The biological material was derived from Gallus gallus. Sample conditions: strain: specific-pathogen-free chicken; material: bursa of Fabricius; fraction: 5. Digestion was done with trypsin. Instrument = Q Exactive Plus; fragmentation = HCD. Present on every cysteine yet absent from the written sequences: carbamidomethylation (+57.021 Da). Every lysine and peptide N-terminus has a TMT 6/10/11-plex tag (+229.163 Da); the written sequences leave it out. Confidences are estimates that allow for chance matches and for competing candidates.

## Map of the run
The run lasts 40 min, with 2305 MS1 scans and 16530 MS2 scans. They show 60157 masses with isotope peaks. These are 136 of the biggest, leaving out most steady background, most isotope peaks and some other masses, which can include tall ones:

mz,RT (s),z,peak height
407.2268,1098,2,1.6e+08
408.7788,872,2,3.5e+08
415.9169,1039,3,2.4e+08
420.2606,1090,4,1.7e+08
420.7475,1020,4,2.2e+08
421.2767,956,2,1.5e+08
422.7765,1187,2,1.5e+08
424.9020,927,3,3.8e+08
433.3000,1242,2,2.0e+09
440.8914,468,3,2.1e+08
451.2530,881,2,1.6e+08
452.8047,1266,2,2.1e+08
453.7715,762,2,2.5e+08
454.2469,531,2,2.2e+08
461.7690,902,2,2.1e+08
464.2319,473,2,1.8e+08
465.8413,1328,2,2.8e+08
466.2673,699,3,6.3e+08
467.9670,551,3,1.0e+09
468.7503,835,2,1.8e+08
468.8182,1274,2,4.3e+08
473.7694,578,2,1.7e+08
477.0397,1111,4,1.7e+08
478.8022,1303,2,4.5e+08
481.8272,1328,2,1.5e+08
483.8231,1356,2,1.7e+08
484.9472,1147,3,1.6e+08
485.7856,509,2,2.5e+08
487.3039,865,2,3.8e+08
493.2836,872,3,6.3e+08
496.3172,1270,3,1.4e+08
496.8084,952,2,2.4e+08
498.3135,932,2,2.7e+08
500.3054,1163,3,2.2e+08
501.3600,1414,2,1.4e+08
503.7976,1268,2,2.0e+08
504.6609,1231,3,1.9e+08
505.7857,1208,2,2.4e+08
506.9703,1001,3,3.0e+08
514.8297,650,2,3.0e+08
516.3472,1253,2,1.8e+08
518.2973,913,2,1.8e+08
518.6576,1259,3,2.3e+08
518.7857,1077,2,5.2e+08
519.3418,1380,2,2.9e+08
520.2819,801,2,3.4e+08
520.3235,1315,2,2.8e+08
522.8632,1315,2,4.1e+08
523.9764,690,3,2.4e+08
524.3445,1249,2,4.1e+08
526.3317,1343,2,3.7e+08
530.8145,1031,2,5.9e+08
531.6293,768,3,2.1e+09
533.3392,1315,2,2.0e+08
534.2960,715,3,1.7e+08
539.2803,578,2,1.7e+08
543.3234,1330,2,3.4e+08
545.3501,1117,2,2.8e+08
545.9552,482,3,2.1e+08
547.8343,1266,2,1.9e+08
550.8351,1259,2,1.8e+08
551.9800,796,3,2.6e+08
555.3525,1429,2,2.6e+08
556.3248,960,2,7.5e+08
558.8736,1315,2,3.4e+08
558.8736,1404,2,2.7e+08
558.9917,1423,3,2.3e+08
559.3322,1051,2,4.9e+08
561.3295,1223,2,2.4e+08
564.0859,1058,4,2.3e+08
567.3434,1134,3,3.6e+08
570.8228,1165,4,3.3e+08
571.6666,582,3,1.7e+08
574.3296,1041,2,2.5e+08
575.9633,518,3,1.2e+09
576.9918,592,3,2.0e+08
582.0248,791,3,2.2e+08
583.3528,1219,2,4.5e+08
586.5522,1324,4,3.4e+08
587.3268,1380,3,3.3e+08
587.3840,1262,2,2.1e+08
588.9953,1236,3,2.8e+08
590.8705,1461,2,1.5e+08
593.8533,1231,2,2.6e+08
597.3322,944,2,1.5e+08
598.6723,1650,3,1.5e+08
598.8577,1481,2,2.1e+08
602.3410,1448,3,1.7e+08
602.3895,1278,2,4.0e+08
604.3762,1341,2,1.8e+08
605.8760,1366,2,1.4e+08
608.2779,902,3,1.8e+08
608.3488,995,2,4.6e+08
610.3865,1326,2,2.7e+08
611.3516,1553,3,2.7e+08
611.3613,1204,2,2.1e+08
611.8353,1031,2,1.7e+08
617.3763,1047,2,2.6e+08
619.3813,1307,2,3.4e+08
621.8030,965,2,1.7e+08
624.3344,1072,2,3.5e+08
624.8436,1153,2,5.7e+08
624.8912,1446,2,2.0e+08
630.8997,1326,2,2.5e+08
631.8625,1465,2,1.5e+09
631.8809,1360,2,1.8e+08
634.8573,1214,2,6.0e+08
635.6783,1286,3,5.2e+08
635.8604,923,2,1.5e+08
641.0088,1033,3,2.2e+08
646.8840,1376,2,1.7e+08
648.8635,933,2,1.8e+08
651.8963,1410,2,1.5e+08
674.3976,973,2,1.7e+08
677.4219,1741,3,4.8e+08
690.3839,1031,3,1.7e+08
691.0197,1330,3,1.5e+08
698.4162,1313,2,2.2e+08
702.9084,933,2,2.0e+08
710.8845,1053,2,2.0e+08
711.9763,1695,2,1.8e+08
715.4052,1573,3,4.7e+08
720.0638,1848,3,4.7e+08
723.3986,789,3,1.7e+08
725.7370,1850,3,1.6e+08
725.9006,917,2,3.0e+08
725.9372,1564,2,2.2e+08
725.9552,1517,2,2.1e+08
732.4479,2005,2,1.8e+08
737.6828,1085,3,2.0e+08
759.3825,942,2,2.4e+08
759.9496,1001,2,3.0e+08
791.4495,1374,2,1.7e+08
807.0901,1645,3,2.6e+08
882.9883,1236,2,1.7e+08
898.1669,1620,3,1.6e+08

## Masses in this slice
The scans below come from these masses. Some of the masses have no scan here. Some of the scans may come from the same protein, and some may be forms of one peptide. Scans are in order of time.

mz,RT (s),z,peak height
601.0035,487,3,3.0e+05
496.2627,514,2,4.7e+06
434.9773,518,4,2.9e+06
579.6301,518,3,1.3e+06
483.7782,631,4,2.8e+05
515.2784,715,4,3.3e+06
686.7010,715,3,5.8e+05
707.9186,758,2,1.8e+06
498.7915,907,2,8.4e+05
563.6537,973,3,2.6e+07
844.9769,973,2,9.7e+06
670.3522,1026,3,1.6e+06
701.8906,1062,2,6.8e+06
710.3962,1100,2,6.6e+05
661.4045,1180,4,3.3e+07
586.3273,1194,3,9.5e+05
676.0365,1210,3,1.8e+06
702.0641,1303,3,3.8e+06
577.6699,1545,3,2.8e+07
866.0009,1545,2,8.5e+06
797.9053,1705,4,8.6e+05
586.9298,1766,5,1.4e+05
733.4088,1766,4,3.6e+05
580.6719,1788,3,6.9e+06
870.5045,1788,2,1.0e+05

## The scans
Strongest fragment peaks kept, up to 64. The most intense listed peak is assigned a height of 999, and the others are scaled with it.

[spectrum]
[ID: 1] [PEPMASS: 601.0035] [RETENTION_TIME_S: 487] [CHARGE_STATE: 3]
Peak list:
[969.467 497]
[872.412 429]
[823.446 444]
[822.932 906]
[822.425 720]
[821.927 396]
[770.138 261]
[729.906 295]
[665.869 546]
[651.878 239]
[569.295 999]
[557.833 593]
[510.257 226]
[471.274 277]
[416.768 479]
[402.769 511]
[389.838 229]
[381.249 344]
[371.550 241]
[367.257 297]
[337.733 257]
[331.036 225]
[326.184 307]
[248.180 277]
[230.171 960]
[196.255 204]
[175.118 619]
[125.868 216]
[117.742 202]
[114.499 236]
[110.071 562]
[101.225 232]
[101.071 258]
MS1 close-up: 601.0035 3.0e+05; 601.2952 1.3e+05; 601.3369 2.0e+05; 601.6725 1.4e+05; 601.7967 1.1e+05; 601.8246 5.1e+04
Fragment assignments:
- y1, 175.12
- y8, 872.41
- y9, 969.47
- b2²⁺, 337.73
- b3²⁺, 381.25
- b4²⁺, 416.77
- b7²⁺, 557.83
- b9²⁺, 665.87
- b10²⁺, 729.91
- y3-NH3, 326.18
- Q immonium, 101.07
- intact tag, 230.17
Rank 1: KSSAPGQSEQPAR
Probability correct: 99%
Protein: WIZ zinc finger (WIZ, A0A8V0XKD4)

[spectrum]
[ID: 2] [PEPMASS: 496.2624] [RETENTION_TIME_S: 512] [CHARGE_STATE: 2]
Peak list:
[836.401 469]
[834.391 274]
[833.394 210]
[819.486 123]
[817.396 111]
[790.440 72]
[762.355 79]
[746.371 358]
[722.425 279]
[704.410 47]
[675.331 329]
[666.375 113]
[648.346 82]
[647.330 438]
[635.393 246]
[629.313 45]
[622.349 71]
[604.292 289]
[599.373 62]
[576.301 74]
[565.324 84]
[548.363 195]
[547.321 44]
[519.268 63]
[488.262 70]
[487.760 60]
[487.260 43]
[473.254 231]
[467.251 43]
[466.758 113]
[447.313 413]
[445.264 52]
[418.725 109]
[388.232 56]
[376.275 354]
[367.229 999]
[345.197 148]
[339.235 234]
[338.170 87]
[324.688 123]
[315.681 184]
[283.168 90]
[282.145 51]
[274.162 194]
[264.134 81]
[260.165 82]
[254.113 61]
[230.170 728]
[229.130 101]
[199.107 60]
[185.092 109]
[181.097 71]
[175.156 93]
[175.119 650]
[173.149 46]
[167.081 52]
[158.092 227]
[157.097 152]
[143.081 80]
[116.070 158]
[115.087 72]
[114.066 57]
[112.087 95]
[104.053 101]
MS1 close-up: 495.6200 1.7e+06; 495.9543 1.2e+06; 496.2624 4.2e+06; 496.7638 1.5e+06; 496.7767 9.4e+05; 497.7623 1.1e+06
Fragment assignments:
- y1, 175.12
- y4, 388.23
- y5, 519.27
- y6, 647.33
- b1, 345.20
- b2, 473.25
- b3, 604.29
- b4, 675.33
- b5, 746.37
- b6, 817.40
- y1-NH3, 158.09
- y2-NH3, 229.13
- a2, 445.26
- a3, 576.30
- precursor-H2O²⁺, 487.26
- M immonium, 104.05
- R-NH3 immonium, 112.09
- intact tag, 230.17
Rank 1: DQMAAAR
Probability correct: 99%
Protein: Catenin alpha-1 (CTNNA1, A0A8V0XTR4)

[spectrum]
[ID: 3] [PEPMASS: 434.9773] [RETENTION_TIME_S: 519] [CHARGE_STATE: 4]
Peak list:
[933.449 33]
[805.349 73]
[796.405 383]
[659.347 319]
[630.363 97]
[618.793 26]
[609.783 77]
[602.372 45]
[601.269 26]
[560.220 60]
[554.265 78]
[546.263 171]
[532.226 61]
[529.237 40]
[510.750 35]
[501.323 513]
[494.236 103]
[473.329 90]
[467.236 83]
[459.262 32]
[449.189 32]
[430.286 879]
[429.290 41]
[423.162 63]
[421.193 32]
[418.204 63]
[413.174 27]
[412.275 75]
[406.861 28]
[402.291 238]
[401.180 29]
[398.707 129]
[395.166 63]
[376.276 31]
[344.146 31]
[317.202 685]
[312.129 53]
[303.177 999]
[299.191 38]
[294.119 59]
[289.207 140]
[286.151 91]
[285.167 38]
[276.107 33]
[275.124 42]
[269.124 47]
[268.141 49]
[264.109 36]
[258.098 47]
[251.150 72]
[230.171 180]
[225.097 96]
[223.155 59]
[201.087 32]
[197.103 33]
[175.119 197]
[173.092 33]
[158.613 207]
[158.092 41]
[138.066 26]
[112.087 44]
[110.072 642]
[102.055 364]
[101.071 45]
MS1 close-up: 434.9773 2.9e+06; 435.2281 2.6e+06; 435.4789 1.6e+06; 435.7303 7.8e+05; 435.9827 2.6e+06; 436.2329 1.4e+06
Fragment assignments:
- y1, 175.12
- y2, 303.18
- y3, 418.20
- y4, 546.26
- y5, 659.35
- y6, 796.41
- y6²⁺, 398.71
- y7²⁺, 467.24
- y8²⁺, 510.75
- y9²⁺, 554.27
- y10²⁺, 618.79
- b1, 317.20
- b2, 430.29
- b3, 501.32
- b4, 630.36
- y1-NH3, 158.09
- y2-H2O, 285.17
- y2-NH3, 286.15
- y3-NH3, 401.18
- y4-NH3, 529.24
- y10-H2O²⁺, 609.78
- b2-H2O, 412.28
- a1, 289.21
- a2, 402.29
- a3, 473.33
- a4, 602.37
- int(AE-CO), 173.09
- int(SH-CO), 197.10
- int(AE), 201.09
- int(HL-CO), 223.16
- int(SH), 225.10
- int(HL), 251.15
- int(HH), 275.12
- int(SSH-H2O), 294.12
- int(SSH), 312.13
- int(SSHH), 449.19
- int(HLQD), 494.24
- Q immonium, 101.07
- E immonium, 102.06
- H immonium, 110.07
- R-NH3 immonium, 112.09
- intact tag, 230.17
Rank 1: SLAESSHHLQDQR
Probability correct: 99%
Protein: Plakophilin-3 (PKP3, A0A8V0ZFK0)

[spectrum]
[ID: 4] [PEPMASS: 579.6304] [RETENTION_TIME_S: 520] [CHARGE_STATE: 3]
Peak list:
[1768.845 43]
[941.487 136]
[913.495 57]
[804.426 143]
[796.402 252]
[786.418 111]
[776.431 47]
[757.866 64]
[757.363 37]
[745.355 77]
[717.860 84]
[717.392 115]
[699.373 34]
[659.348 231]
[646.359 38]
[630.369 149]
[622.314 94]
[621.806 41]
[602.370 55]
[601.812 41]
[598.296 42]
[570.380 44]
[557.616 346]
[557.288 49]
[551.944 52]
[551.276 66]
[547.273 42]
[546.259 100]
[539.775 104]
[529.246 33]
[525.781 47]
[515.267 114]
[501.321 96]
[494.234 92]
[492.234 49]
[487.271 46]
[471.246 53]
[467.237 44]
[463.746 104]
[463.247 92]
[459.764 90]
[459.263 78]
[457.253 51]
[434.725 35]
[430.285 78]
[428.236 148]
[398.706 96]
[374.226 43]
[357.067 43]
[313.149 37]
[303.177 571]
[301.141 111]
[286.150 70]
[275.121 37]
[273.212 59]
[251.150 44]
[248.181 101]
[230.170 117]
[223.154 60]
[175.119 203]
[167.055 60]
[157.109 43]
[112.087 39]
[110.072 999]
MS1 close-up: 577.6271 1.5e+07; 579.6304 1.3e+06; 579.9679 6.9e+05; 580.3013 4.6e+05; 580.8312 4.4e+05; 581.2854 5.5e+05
Same neutral mass as scan 3, in a different charge state and at about the same time. Recurring here: that scan's b4, y1, y2, y4, y5, y6, y6²⁺ and y7²⁺.
Fragment assignments:
- y1, 175.12
- y2, 303.18
- y4, 546.26
- y5, 659.35
- y6, 796.40
- y6²⁺, 398.71
- y7²⁺, 467.24
- b2, 430.29
- b3, 501.32
- b4, 630.37
- b5, 717.39
- b6, 804.43
- b7, 941.49
- b7²⁺, 471.25
- b8²⁺, 539.78
- b11²⁺, 717.86
- y1-H2O, 157.11
- y2-NH3, 286.15
- b6-H2O, 786.42
- a4, 602.37
- a6, 776.43
- a7, 913.50
- int(HL-CO), 223.15
- int(HL), 251.15
- int(HLQD), 494.23
- H immonium, 110.07
- R-NH3 immonium, 112.09
- intact tag, 230.17
Rank 1: SLAESSHHLQDQR
Probability correct: 90%
Protein: Plakophilin-3 (PKP3, A0A8V0ZFK0)

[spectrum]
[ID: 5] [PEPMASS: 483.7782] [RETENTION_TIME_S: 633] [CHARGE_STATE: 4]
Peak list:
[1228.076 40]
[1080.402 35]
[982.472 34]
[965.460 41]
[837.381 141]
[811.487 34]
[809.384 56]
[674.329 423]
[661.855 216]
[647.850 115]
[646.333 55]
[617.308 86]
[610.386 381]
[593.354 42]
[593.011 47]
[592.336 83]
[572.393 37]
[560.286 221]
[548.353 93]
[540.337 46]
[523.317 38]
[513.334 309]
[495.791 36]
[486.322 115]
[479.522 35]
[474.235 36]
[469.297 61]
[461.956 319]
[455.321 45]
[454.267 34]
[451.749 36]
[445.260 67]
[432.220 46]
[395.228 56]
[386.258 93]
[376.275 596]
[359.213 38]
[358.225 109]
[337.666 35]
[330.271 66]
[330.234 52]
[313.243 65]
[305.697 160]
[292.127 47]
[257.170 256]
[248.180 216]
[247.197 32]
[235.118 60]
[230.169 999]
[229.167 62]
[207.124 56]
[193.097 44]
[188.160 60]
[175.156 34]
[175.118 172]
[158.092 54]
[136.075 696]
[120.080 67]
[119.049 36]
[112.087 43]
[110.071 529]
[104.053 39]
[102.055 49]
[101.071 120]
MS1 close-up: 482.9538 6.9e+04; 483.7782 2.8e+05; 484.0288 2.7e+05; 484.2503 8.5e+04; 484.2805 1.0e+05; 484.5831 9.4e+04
Fragment assignments:
- y1, 376.28
- y2, 513.33
- y2²⁺, 257.17
- y3, 610.39
- y3²⁺, 305.70
- y5²⁺, 548.35
- b1, 358.23
- b2, 445.26
- b3, 560.29
- b4, 617.31
- b5, 674.33
- b8²⁺, 661.86
- y3-NH3, 593.35
- a1, 330.23
- a5, 646.33
- precursor-NH3⁴⁺, 479.52
- int(PH-CO), 207.12
- int(PH), 235.12
- int(YQ), 292.13
- int(QK), 486.32
- Q immonium, 101.07
- H immonium, 110.07
- Y immonium, 136.08
- intact tag, 230.17
Rank 1: QSN(deam)GGYQKPHK
Probability correct: 99%
Protein: Syndecan (SDC1, F1NV24)

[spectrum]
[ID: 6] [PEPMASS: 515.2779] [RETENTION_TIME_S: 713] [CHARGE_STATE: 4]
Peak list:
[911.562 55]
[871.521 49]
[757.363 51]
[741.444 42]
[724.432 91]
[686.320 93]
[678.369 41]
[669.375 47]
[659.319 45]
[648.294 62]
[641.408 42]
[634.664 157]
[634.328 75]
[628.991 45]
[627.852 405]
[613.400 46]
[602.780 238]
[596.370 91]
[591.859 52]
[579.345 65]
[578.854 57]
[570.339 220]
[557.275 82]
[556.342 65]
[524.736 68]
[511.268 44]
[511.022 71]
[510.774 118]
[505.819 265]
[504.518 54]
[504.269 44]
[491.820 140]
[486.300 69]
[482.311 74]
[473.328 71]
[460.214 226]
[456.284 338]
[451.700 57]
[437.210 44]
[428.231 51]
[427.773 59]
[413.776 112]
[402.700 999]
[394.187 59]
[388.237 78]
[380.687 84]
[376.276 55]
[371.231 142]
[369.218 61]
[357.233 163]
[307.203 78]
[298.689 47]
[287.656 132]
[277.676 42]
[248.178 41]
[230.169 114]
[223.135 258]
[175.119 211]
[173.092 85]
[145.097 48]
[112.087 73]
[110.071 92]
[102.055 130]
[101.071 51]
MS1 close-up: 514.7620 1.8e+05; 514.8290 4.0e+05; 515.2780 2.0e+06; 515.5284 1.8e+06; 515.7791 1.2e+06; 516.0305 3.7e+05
Fragment assignments:
- y1, 175.12
- y3²⁺, 223.14
- y4²⁺, 287.66
- y6²⁺, 402.70
- y7²⁺, 460.21
- y8²⁺, 524.74
- y10²⁺, 602.78
- y11²⁺, 659.32
- b3, 613.40
- b3²⁺, 307.20
- b4²⁺, 371.23
- b5²⁺, 427.77
- b6, 911.56
- b6²⁺, 456.28
- b7²⁺, 505.82
- b8²⁺, 570.34
- b9²⁺, 627.85
- y3-NH3, 428.23
- y4-NH3, 557.28
- y5-NH3, 686.32
- y6-NH3²⁺, 394.19
- y7-NH3²⁺, 451.70
- b3-NH3, 596.37
- b3-NH3²⁺, 298.69
- b4-NH3, 724.43
- b10-H2O²⁺, 669.38
- precursor-H2O⁴⁺, 510.77
- precursor-NH3⁴⁺, 511.02
- Q immonium, 101.07
- E immonium, 102.06
- R-NH3 immonium, 112.09
- intact tag, 230.17
- precursor-NH3⁴⁺ isotope, 511.27
Rank 1: RLNQIGVEN(deam)TEENRR
Probability correct: 99%
Protein: Fructose-bisphosphate aldolase (ALDOC, A0A8V1AIR0)

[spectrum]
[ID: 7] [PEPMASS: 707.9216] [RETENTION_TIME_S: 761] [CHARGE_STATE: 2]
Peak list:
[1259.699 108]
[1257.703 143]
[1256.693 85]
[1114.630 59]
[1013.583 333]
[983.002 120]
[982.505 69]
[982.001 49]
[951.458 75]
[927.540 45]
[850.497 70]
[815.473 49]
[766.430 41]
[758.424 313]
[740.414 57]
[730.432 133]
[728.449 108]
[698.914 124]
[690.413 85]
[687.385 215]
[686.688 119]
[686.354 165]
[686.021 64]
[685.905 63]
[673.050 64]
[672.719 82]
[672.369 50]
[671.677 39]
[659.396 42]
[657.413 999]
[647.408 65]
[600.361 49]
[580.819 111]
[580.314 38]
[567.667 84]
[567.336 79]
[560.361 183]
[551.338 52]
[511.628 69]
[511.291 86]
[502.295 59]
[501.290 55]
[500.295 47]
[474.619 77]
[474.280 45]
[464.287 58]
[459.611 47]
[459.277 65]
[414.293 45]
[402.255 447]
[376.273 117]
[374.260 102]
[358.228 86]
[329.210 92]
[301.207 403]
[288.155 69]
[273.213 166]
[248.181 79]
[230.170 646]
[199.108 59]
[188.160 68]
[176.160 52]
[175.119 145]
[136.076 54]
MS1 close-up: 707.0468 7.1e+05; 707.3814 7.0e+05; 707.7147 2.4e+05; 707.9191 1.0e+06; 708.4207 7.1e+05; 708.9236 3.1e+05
Fragment assignments:
- y1, 376.27
- y3, 560.36
- y4, 657.41
- y5, 728.45
- y8, 1013.58
- y9, 1114.63
- b1, 301.21
- b2, 402.26
- b4, 600.36
- b5, 687.39
- b6, 758.42
- b6-H2O, 740.41
- a1, 273.21
- a2, 374.26
- a5, 659.40
- a6, 730.43
- precursor-H2O²⁺, 698.91
- int(TP), 199.11
- intact tag, 230.17
Rank 1: ATPTSAPPSK
Probability correct: 99%
Protein: IK cytokine (IK, Q5ZHM2)

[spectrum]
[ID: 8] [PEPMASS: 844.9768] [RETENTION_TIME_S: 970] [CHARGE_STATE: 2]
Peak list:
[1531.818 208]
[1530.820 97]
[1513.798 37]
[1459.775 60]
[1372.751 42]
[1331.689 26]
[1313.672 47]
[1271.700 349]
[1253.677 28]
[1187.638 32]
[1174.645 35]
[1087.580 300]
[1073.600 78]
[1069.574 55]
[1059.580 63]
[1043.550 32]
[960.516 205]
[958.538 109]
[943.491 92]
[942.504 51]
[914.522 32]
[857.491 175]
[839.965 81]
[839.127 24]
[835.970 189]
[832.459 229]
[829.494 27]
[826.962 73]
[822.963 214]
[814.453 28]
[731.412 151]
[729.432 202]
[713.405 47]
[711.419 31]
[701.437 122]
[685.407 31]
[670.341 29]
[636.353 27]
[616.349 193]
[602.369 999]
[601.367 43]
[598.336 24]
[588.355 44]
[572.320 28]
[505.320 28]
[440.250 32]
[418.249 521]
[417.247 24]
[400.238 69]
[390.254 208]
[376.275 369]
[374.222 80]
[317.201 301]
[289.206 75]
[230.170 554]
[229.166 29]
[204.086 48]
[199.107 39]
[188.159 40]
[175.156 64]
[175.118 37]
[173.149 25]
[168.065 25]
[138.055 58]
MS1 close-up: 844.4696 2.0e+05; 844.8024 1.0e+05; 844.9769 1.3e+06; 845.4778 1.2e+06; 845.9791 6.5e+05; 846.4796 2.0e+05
Fragment assignments:
- y1, 376.28
- y2, 505.32
- y3, 602.37
- y4, 731.41
- y5, 832.46
- y6, 960.52
- y7, 1073.60
- y8, 1174.65
- y9, 1271.70
- y9²⁺, 636.35
- y10, 1372.75
- b1, 317.20
- b2, 418.25
- b4, 616.35
- b5, 729.43
- b6, 857.49
- b7, 958.54
- b8, 1087.58
- b10, 1313.67
- y4-H2O, 713.41
- y5-H2O, 814.45
- y6-H2O, 942.50
- y6-NH3, 943.49
- b2-H2O, 400.24
- b4-H2O, 598.34
- b5-H2O, 711.42
- b8-H2O, 1069.57
- a1, 289.21
- a2, 390.25
- a4, 588.36
- a5, 701.44
- a6, 829.49
- a8, 1059.58
- precursor-H2O²⁺, 835.97
- int(TP), 199.11
- int(PTIQ), 440.25
- int(PTIQTE), 670.34
- intact tag, 230.17
Rank 1: STPTIQTEPEK
Probability correct: 99%
Protein: Calpastatin (CAST, A0A8V0YDK0)

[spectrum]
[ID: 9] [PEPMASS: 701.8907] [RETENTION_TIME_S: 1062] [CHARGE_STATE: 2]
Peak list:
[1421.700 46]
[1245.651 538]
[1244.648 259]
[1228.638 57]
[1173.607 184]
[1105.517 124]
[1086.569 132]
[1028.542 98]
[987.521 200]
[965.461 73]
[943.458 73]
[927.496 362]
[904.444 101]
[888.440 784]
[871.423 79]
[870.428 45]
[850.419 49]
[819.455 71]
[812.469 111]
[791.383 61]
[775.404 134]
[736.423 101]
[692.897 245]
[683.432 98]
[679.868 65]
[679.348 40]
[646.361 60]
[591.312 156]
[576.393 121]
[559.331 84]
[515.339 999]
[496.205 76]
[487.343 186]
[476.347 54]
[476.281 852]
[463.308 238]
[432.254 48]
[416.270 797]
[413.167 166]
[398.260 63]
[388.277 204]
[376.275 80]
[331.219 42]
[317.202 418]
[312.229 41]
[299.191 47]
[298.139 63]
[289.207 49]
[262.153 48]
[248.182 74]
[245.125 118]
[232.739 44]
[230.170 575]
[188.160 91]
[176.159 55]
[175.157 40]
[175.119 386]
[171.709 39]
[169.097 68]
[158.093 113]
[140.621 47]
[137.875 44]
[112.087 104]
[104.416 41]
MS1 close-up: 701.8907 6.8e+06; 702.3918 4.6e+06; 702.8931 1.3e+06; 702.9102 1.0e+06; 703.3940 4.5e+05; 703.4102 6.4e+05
Fragment assignments:
- y1, 175.12
- y2, 262.15
- y4, 476.28
- y5, 591.31
- y7, 791.38
- y8, 888.44
- y9, 987.52
- y10, 1086.57
- b1, 317.20
- b2, 416.27
- b3, 515.34
- b5, 683.43
- b6, 812.47
- b7, 927.50
- b8, 1028.54
- y1-NH3, 158.09
- y2-NH3, 245.13
- y8-H2O, 870.43
- y8-NH3, 871.42
- b2-H2O, 398.26
- a1, 289.21
- a2, 388.28
- a3, 487.34
- int(PA), 169.10
- int(PAE), 298.14
- int(PAED), 413.17
- R-NH3 immonium, 112.09
- intact tag, 230.17
Rank 1: SVVPAEDTLSR
Probability correct: 99%
Protein: RNA-binding protein 34 (RBM34, A0A8V0Y6A1)

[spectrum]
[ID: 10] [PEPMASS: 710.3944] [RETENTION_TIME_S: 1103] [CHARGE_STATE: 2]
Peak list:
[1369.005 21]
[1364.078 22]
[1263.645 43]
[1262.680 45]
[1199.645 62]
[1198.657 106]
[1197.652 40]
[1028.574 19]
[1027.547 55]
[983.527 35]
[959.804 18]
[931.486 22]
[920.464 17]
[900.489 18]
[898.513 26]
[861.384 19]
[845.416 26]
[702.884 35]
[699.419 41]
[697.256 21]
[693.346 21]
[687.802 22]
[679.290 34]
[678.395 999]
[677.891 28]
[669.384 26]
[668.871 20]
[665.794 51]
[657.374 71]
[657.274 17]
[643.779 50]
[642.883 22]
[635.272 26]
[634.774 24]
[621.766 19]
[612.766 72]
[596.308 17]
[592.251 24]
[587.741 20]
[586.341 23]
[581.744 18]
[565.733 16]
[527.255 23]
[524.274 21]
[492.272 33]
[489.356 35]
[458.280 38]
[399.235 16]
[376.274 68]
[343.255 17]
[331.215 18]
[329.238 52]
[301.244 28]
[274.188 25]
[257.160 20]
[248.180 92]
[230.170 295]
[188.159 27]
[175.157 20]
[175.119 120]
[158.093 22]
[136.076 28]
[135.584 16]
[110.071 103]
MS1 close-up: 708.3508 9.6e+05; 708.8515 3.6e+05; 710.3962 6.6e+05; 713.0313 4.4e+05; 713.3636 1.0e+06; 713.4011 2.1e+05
Fragment assignments:
- y1, 175.12
- y2, 274.19
- b1, 329.24
- b2, 458.28
- b3, 586.34
- b4, 699.42
- b6, 900.49
- y1-NH3, 158.09
- y2-NH3, 257.16
- y8-CH4SO, 898.51
- y9-CH4SO, 1027.55
- a1, 301.24
- precursor-CH4SO²⁺, 678.40
- intact tag, 230.17
Rank 1: VEQLSNM(ox)VVR
Probability correct: 90%
Protein: Transforming growth factor beta (B9D2, A0A8V0Y611)

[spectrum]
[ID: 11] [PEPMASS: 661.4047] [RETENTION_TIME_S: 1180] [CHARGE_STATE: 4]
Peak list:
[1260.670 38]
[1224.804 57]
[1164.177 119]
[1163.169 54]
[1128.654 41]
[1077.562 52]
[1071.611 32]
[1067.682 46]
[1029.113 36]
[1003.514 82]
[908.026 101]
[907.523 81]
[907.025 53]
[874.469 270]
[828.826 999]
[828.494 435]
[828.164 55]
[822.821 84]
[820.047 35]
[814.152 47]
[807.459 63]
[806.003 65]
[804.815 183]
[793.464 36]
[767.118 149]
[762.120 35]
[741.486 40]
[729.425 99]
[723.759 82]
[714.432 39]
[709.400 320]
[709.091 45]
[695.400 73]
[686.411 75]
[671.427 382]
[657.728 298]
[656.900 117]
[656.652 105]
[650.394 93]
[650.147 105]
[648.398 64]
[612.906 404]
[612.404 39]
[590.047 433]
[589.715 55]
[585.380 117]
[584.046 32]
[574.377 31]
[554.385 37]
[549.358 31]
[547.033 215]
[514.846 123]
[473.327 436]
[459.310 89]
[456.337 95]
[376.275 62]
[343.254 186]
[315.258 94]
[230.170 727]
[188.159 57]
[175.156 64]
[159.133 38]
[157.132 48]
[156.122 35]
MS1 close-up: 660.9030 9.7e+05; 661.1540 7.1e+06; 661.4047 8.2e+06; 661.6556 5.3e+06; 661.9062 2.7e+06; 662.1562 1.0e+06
Fragment assignments:
- y1, 376.28
- y2, 473.33
- y3, 574.38
- y4, 671.43
- y5²⁺, 514.85
- y7, 1224.80
- y7²⁺, 612.91
- y9²⁺, 820.05
- y9³⁺, 547.03
- y10³⁺, 590.05
- y13²⁺, 1029.11
- y13³⁺, 686.41
- y14³⁺, 729.43
- y15³⁺, 767.12
- b1, 343.25
- b2, 456.34
- b3, 585.38
- b6, 874.47
- b7, 1003.51
- b9²⁺, 709.40
- b11²⁺, 807.46
- b12³⁺, 657.73
- b14³⁺, 723.76
- a1, 315.26
- precursor-H2O⁴⁺, 656.65
- precursor-NH3⁴⁺, 656.90
- int(KPV), 554.39
- intact tag, 230.17
Rank 1: LLESSDEGKPVKPTPK selected as M+1
Probability correct: 99%
Protein: Calpastatin (CAST, A0A8V0YDK0)

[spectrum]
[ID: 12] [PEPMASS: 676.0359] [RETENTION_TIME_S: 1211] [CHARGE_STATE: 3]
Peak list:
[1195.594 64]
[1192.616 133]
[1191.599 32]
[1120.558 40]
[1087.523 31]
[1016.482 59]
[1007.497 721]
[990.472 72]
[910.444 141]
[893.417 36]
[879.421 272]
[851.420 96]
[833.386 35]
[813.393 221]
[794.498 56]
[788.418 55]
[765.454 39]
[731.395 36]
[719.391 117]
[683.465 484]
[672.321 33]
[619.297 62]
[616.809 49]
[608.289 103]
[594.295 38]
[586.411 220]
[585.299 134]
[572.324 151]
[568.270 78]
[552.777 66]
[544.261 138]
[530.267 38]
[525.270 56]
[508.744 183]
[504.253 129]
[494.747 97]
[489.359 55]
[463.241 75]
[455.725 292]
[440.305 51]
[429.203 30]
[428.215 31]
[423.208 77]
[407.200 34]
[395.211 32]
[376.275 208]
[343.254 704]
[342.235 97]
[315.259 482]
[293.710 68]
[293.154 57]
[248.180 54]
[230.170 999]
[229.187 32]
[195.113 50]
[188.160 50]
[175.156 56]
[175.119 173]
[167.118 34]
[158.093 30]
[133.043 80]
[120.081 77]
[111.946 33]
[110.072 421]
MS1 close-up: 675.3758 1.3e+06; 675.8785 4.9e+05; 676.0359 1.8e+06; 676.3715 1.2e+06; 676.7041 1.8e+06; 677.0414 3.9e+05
Fragment assignments:
- y1, 376.28
- y2, 489.36
- y3, 586.41
- y3²⁺, 293.71
- y4, 683.47
- y4²⁺, 342.24
- b1, 343.25
- b3, 572.32
- b4, 719.39
- b5, 879.42
- b6, 1016.48
- b6²⁺, 508.74
- b7, 1087.52
- b7²⁺, 544.26
- b8²⁺, 608.29
- b9²⁺, 672.32
- y5-NH3, 794.50
- a1, 315.26
- int(PP-CO), 167.12
- int(PP), 195.11
- H immonium, 110.07
- F immonium, 120.08
- C(cam) immonium, 133.04
- intact tag, 230.17
Rank 1: INDFCHAQQPPIK
Probability correct: 99%
Protein: Ubiquitin-like modifier-activating enzyme 6 (UBA6, A0A8V0XNP1)

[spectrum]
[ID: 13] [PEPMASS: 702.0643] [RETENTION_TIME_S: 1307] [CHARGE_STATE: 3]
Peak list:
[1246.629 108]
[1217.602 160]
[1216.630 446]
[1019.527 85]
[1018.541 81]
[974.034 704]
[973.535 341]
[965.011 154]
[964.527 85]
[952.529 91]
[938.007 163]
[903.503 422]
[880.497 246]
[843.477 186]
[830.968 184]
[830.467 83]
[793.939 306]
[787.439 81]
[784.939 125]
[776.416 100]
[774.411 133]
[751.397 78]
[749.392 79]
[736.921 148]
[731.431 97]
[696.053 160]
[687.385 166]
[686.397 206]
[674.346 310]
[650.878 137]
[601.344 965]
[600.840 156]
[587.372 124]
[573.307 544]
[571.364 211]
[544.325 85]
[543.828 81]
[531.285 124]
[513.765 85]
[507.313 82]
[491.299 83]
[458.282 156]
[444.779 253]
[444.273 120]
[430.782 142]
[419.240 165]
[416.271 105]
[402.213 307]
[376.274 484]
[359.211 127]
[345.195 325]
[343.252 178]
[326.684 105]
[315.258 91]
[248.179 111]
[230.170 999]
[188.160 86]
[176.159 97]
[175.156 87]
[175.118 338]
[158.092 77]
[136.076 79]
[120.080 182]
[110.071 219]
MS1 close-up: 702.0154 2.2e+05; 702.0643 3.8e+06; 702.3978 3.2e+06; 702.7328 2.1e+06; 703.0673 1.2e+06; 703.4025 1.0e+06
Fragment assignments:
- y1, 175.12
- y3, 419.24
- y8, 903.50
- y9, 1018.54
- y11, 1216.63
- y12²⁺, 787.44
- y13²⁺, 830.97
- y14²⁺, 880.50
- b1, 345.20
- b4²⁺, 444.78
- b6²⁺, 543.83
- b7²⁺, 601.34
- b8²⁺, 650.88
- b9²⁺, 686.40
- b10²⁺, 736.92
- b11²⁺, 793.94
- b12²⁺, 843.48
- y1-NH3, 158.09
- y3-NH3, 402.21
- b11-H2O²⁺, 784.94
- a2, 416.27
- precursor-H2O³⁺, 696.05
- F immonium, 120.08
- intact tag, 230.17
- b6²⁺ isotope, 544.33
Rank 1: DVSKPTDVATNVPFR
Probability correct: 99%
Protein: WIZ zinc finger (WIZ, A0A8V0XKD4)

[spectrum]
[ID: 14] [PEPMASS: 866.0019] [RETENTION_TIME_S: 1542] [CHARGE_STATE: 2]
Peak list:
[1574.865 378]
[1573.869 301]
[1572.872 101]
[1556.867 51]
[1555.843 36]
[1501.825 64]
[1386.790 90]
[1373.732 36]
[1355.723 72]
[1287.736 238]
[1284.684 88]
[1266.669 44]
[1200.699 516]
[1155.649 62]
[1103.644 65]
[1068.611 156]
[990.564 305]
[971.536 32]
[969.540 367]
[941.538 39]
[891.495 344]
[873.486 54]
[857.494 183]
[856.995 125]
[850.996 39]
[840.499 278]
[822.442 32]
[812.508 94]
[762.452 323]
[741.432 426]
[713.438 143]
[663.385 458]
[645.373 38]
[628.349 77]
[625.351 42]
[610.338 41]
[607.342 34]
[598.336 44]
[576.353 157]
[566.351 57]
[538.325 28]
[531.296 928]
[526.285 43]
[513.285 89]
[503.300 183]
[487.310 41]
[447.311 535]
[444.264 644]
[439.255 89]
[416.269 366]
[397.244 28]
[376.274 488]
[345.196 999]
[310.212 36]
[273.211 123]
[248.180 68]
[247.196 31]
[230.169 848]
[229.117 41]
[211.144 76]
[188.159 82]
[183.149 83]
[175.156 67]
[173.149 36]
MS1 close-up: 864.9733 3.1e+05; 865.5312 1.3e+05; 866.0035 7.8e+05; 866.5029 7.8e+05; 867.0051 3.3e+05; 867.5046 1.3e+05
Fragment assignments:
- y1, 376.27
- y2, 447.31
- y3, 576.35
- y4, 663.39
- y5, 762.45
- y6, 891.50
- y7, 990.56
- y8, 1103.64
- y9, 1200.70
- y10, 1287.74
- y11, 1386.79
- b1, 345.20
- b2, 444.26
- b3, 531.30
- b4, 628.35
- b5, 741.43
- b6, 840.50
- b7, 969.54
- b8, 1068.61
- b9, 1155.65
- b10, 1284.68
- b11, 1355.72
- y4-H2O, 645.37
- y6-H2O, 873.49
- b3-H2O, 513.29
- b4-H2O, 610.34
- b10-H2O, 1266.67
- a2, 416.27
- a3, 503.30
- a5, 713.44
- a6, 812.51
- precursor-H2O²⁺, 857.00
- int(PI-CO), 183.15
- int(PI), 211.14
- int(VE), 229.12
- int(PIV), 310.21
- int(VSPI), 397.24
- int(PIVE), 439.26
- int(PIVEV), 538.33
- int(PIVEVS), 625.35
- intact tag, 230.17
- precursor-H2O²⁺ isotope, 857.49
Rank 1: DVSPIVEVSEAK
Probability correct: 99%
Protein: Calpastatin (CAST, A0A8V0YDK0)

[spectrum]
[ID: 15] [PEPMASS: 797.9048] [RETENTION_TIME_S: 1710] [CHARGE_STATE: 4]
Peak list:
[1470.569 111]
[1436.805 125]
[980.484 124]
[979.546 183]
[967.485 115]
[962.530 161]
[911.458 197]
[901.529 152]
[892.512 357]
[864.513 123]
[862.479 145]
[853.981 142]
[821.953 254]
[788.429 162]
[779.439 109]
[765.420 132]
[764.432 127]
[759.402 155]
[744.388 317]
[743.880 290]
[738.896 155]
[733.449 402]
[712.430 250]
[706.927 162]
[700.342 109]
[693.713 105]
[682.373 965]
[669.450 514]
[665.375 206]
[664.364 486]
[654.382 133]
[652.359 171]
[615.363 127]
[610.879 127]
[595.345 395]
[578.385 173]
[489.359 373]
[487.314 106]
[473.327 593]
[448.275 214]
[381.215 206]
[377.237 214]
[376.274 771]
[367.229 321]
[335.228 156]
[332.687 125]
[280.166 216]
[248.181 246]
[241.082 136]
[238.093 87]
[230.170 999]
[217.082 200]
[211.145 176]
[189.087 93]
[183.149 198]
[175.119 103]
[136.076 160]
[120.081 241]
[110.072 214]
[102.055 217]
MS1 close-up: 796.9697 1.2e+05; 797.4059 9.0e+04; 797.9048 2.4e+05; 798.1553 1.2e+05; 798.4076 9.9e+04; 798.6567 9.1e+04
Fragment assignments:
- y1, 376.27
- y2, 489.36
- b1, 377.24
- b2, 448.28
- b3, 595.35
- b4, 682.37
- b5, 779.44
- b6, 892.51
- b7, 979.55
- b4-H2O, 664.36
- a4, 654.38
- a6, 864.51
- E immonium, 102.06
- F immonium, 120.08
- intact tag, 230.17
Rank 1: FAFSPLSEEEEDDEQ(deam)KEPMLK selected as M+2
Probability correct: 75%
Other contenders: FAFSPLSEEEEDDEQKEPMLK selected as M+3 15%
Protein: Transmembrane protein 87B (TMEM87B, A0A8V0Z9L2)

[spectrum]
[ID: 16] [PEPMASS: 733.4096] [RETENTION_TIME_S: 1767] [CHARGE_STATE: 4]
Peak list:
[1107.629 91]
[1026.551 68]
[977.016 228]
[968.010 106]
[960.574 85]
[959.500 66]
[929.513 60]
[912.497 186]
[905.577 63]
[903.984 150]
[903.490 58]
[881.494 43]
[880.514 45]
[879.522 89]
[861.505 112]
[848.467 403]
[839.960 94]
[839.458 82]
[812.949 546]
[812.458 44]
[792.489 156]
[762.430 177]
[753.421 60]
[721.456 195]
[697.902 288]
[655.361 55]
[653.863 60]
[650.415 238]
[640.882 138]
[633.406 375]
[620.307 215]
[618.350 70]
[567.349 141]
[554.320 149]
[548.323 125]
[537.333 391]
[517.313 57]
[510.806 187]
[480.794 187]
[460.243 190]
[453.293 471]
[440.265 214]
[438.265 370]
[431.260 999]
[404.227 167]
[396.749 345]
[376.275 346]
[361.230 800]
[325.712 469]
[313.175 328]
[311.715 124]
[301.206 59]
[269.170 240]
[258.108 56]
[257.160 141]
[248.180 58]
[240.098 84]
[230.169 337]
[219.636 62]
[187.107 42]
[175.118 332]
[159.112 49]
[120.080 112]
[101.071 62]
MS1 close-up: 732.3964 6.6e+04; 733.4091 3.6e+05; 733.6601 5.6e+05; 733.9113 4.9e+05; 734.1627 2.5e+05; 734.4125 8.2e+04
Fragment assignments:
- y1, 376.28
- y3, 548.32
- y4, 905.58
- y4²⁺, 453.29
- y5²⁺, 510.81
- y6²⁺, 567.35
- y7²⁺, 640.88
- y8²⁺, 697.90
- y9²⁺, 762.43
- y10²⁺, 812.95
- y11²⁺, 848.47
- y12²⁺, 912.50
- y13²⁺, 977.02
- y14²⁺, 1026.55
- b1, 301.21
- b2, 438.27
- b2²⁺, 219.64
- b3, 537.33
- b3²⁺, 269.17
- b4, 650.42
- b4²⁺, 325.71
- b5, 721.46
- b5²⁺, 361.23
- b6, 792.49
- b6²⁺, 396.75
- b7, 879.52
- b7²⁺, 440.27
- b9, 1107.63
- b9²⁺, 554.32
- b10²⁺, 618.35
- b11²⁺, 653.86
- y9-H2O²⁺, 753.42
- y11-H2O²⁺, 839.46
- y11-NH3²⁺, 839.96
- y12-H2O²⁺, 903.49
- y12-NH3²⁺, 903.98
- y13-H2O²⁺, 968.01
- b7-H2O, 861.51
- b7-H2O²⁺, 431.26
- b8-H2O, 960.57
- b8-H2O²⁺, 480.79
- int(SV-CO), 159.11
- int(SV), 187.11
- int(EQ-H2O), 240.10
- int(EQ), 258.11
- Q immonium, 101.07
- F immonium, 120.08
- intact tag, 230.17
Rank 1: AHVLAASVEQATENFLDKGDK
Probability correct: 99%
Protein: Catenin alpha-1 (CTNNA1, A0A8V0XTR4)

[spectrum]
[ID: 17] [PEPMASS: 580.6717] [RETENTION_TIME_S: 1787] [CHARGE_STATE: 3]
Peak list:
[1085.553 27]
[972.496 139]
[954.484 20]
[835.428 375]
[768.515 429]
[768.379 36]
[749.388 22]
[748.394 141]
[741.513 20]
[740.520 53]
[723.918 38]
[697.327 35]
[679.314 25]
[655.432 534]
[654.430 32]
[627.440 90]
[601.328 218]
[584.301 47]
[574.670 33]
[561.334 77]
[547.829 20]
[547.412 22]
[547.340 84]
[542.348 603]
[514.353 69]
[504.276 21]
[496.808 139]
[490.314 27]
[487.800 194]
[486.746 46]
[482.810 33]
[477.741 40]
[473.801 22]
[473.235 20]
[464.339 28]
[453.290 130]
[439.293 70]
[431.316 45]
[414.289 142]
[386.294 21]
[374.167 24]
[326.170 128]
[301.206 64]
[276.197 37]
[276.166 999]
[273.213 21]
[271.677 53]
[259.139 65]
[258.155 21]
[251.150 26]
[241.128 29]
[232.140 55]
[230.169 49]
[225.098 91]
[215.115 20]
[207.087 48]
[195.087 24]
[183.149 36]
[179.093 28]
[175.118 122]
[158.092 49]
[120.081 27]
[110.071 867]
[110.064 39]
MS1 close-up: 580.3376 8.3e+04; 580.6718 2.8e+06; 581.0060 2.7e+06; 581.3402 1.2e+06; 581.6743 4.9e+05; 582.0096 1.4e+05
Fragment assignments:
- y1, 175.12
- y2, 276.17
- y4, 504.28
- y5, 601.33
- y6, 748.39
- y7, 835.43
- y8²⁺, 486.75
- b1, 301.21
- b2, 414.29
- b3, 542.35
- b4, 655.43
- b5, 768.52
- b6²⁺, 453.29
- b7²⁺, 496.81
- y1-NH3, 158.09
- y2-H2O, 258.16
- y2-NH3, 259.14
- y3-NH3, 374.17
- y5-NH3, 584.30
- y8-H2O, 954.48
- y8-H2O²⁺, 477.74
- b7-H2O²⁺, 487.80
- b8-H2O²⁺, 561.33
- b11-H2O²⁺, 723.92
- a1, 273.21
- a2, 386.29
- a3, 514.35
- a4, 627.44
- a5, 740.52
- precursor-H2O³⁺, 574.67
- int(HS-H2O), 207.09
- int(HS), 225.10
- int(LH), 251.15
- int(PLD), 326.17
- int(FPLD), 473.24
- H immonium, 110.07
- F immonium, 120.08
- intact tag, 230.17
Rank 1: ALQLLHSFPLDTR
Probability correct: 99%
Protein: Ubiquitin-like modifier-activating enzyme 6 (UBA6, A0A8V0XNP1)

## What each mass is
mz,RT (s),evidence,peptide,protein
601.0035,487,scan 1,KSSAPGQSEQPAR,WIZ
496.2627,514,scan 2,DQMAAAR,CTNNA1
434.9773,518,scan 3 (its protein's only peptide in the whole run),SLAESSHHLQDQR,PKP3 (rests on one peptide)
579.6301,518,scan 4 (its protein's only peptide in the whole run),SLAESSHHLQDQR,PKP3 (rests on one peptide)
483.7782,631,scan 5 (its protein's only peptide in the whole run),QSN(deam)GGYQKPHK,SDC1 (rests on one peptide)
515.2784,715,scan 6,RLNQIGVEN(deam)TEENRR,ALDOC
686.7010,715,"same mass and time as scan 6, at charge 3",RLNQIGVEN(deam)TEENRR,ALDOC
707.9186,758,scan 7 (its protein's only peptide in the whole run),ATPTSAPPSK,IK cytokine (Q5ZHM2) (rests on one peptide)
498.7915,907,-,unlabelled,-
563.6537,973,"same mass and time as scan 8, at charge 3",STPTIQTEPEK,CAST
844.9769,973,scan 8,STPTIQTEPEK,CAST
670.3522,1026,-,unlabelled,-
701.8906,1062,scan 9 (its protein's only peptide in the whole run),SVVPAEDTLSR,RBM34 (rests on one peptide)
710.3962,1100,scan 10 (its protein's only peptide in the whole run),VEQLSNM(ox)VVR,B9D2 (rests on one peptide)
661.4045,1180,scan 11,LLESSDEGKPVKPTPK selected as M+1,CAST
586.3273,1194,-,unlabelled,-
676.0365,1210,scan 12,INDFCHAQQPPIK,UBA6
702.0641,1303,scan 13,DVSKPTDVATNVPFR,WIZ
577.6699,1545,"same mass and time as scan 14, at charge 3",DVSPIVEVSEAK,CAST
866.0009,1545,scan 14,DVSPIVEVSEAK,CAST
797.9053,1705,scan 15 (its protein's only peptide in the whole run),FAFSPLSEEEEDDEQ(deam)KEPMLK selected as M+2 (uncertain),TMEM87B (rests on one peptide)
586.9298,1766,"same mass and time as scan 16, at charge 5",AHVLAASVEQATENFLDKGDK,CTNNA1
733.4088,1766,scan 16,AHVLAASVEQATENFLDKGDK,CTNNA1
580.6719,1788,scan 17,ALQLLHSFPLDTR,UBA6
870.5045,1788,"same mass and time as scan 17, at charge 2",ALQLLHSFPLDTR,UBA6

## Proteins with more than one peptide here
- Scans 1 and 13: 2 peptides of WIZ zinc finger (WIZ, A0A8V0XKD4). These scans cover residues 363-377 and 1179-1191 of its 1994 residues.
- Scans 2 and 16: 2 peptides of Catenin alpha-1 (CTNNA1, A0A8V0XTR4). These scans cover residues 58-78 and 205-211 of its 844 residues.
- Scans 8, 11 and 14: 3 peptides of Calpastatin (CAST, A0A8V0YDK0). These scans cover residues 77-87, 350-361 and 672-687 of its 771 residues.
- Scans 12 and 17: 2 peptides of Ubiquitin-like modifier-activating enzyme 6 (UBA6, A0A8V0XNP1). These scans cover residues 156-168 and 701-713 of its 1038 residues.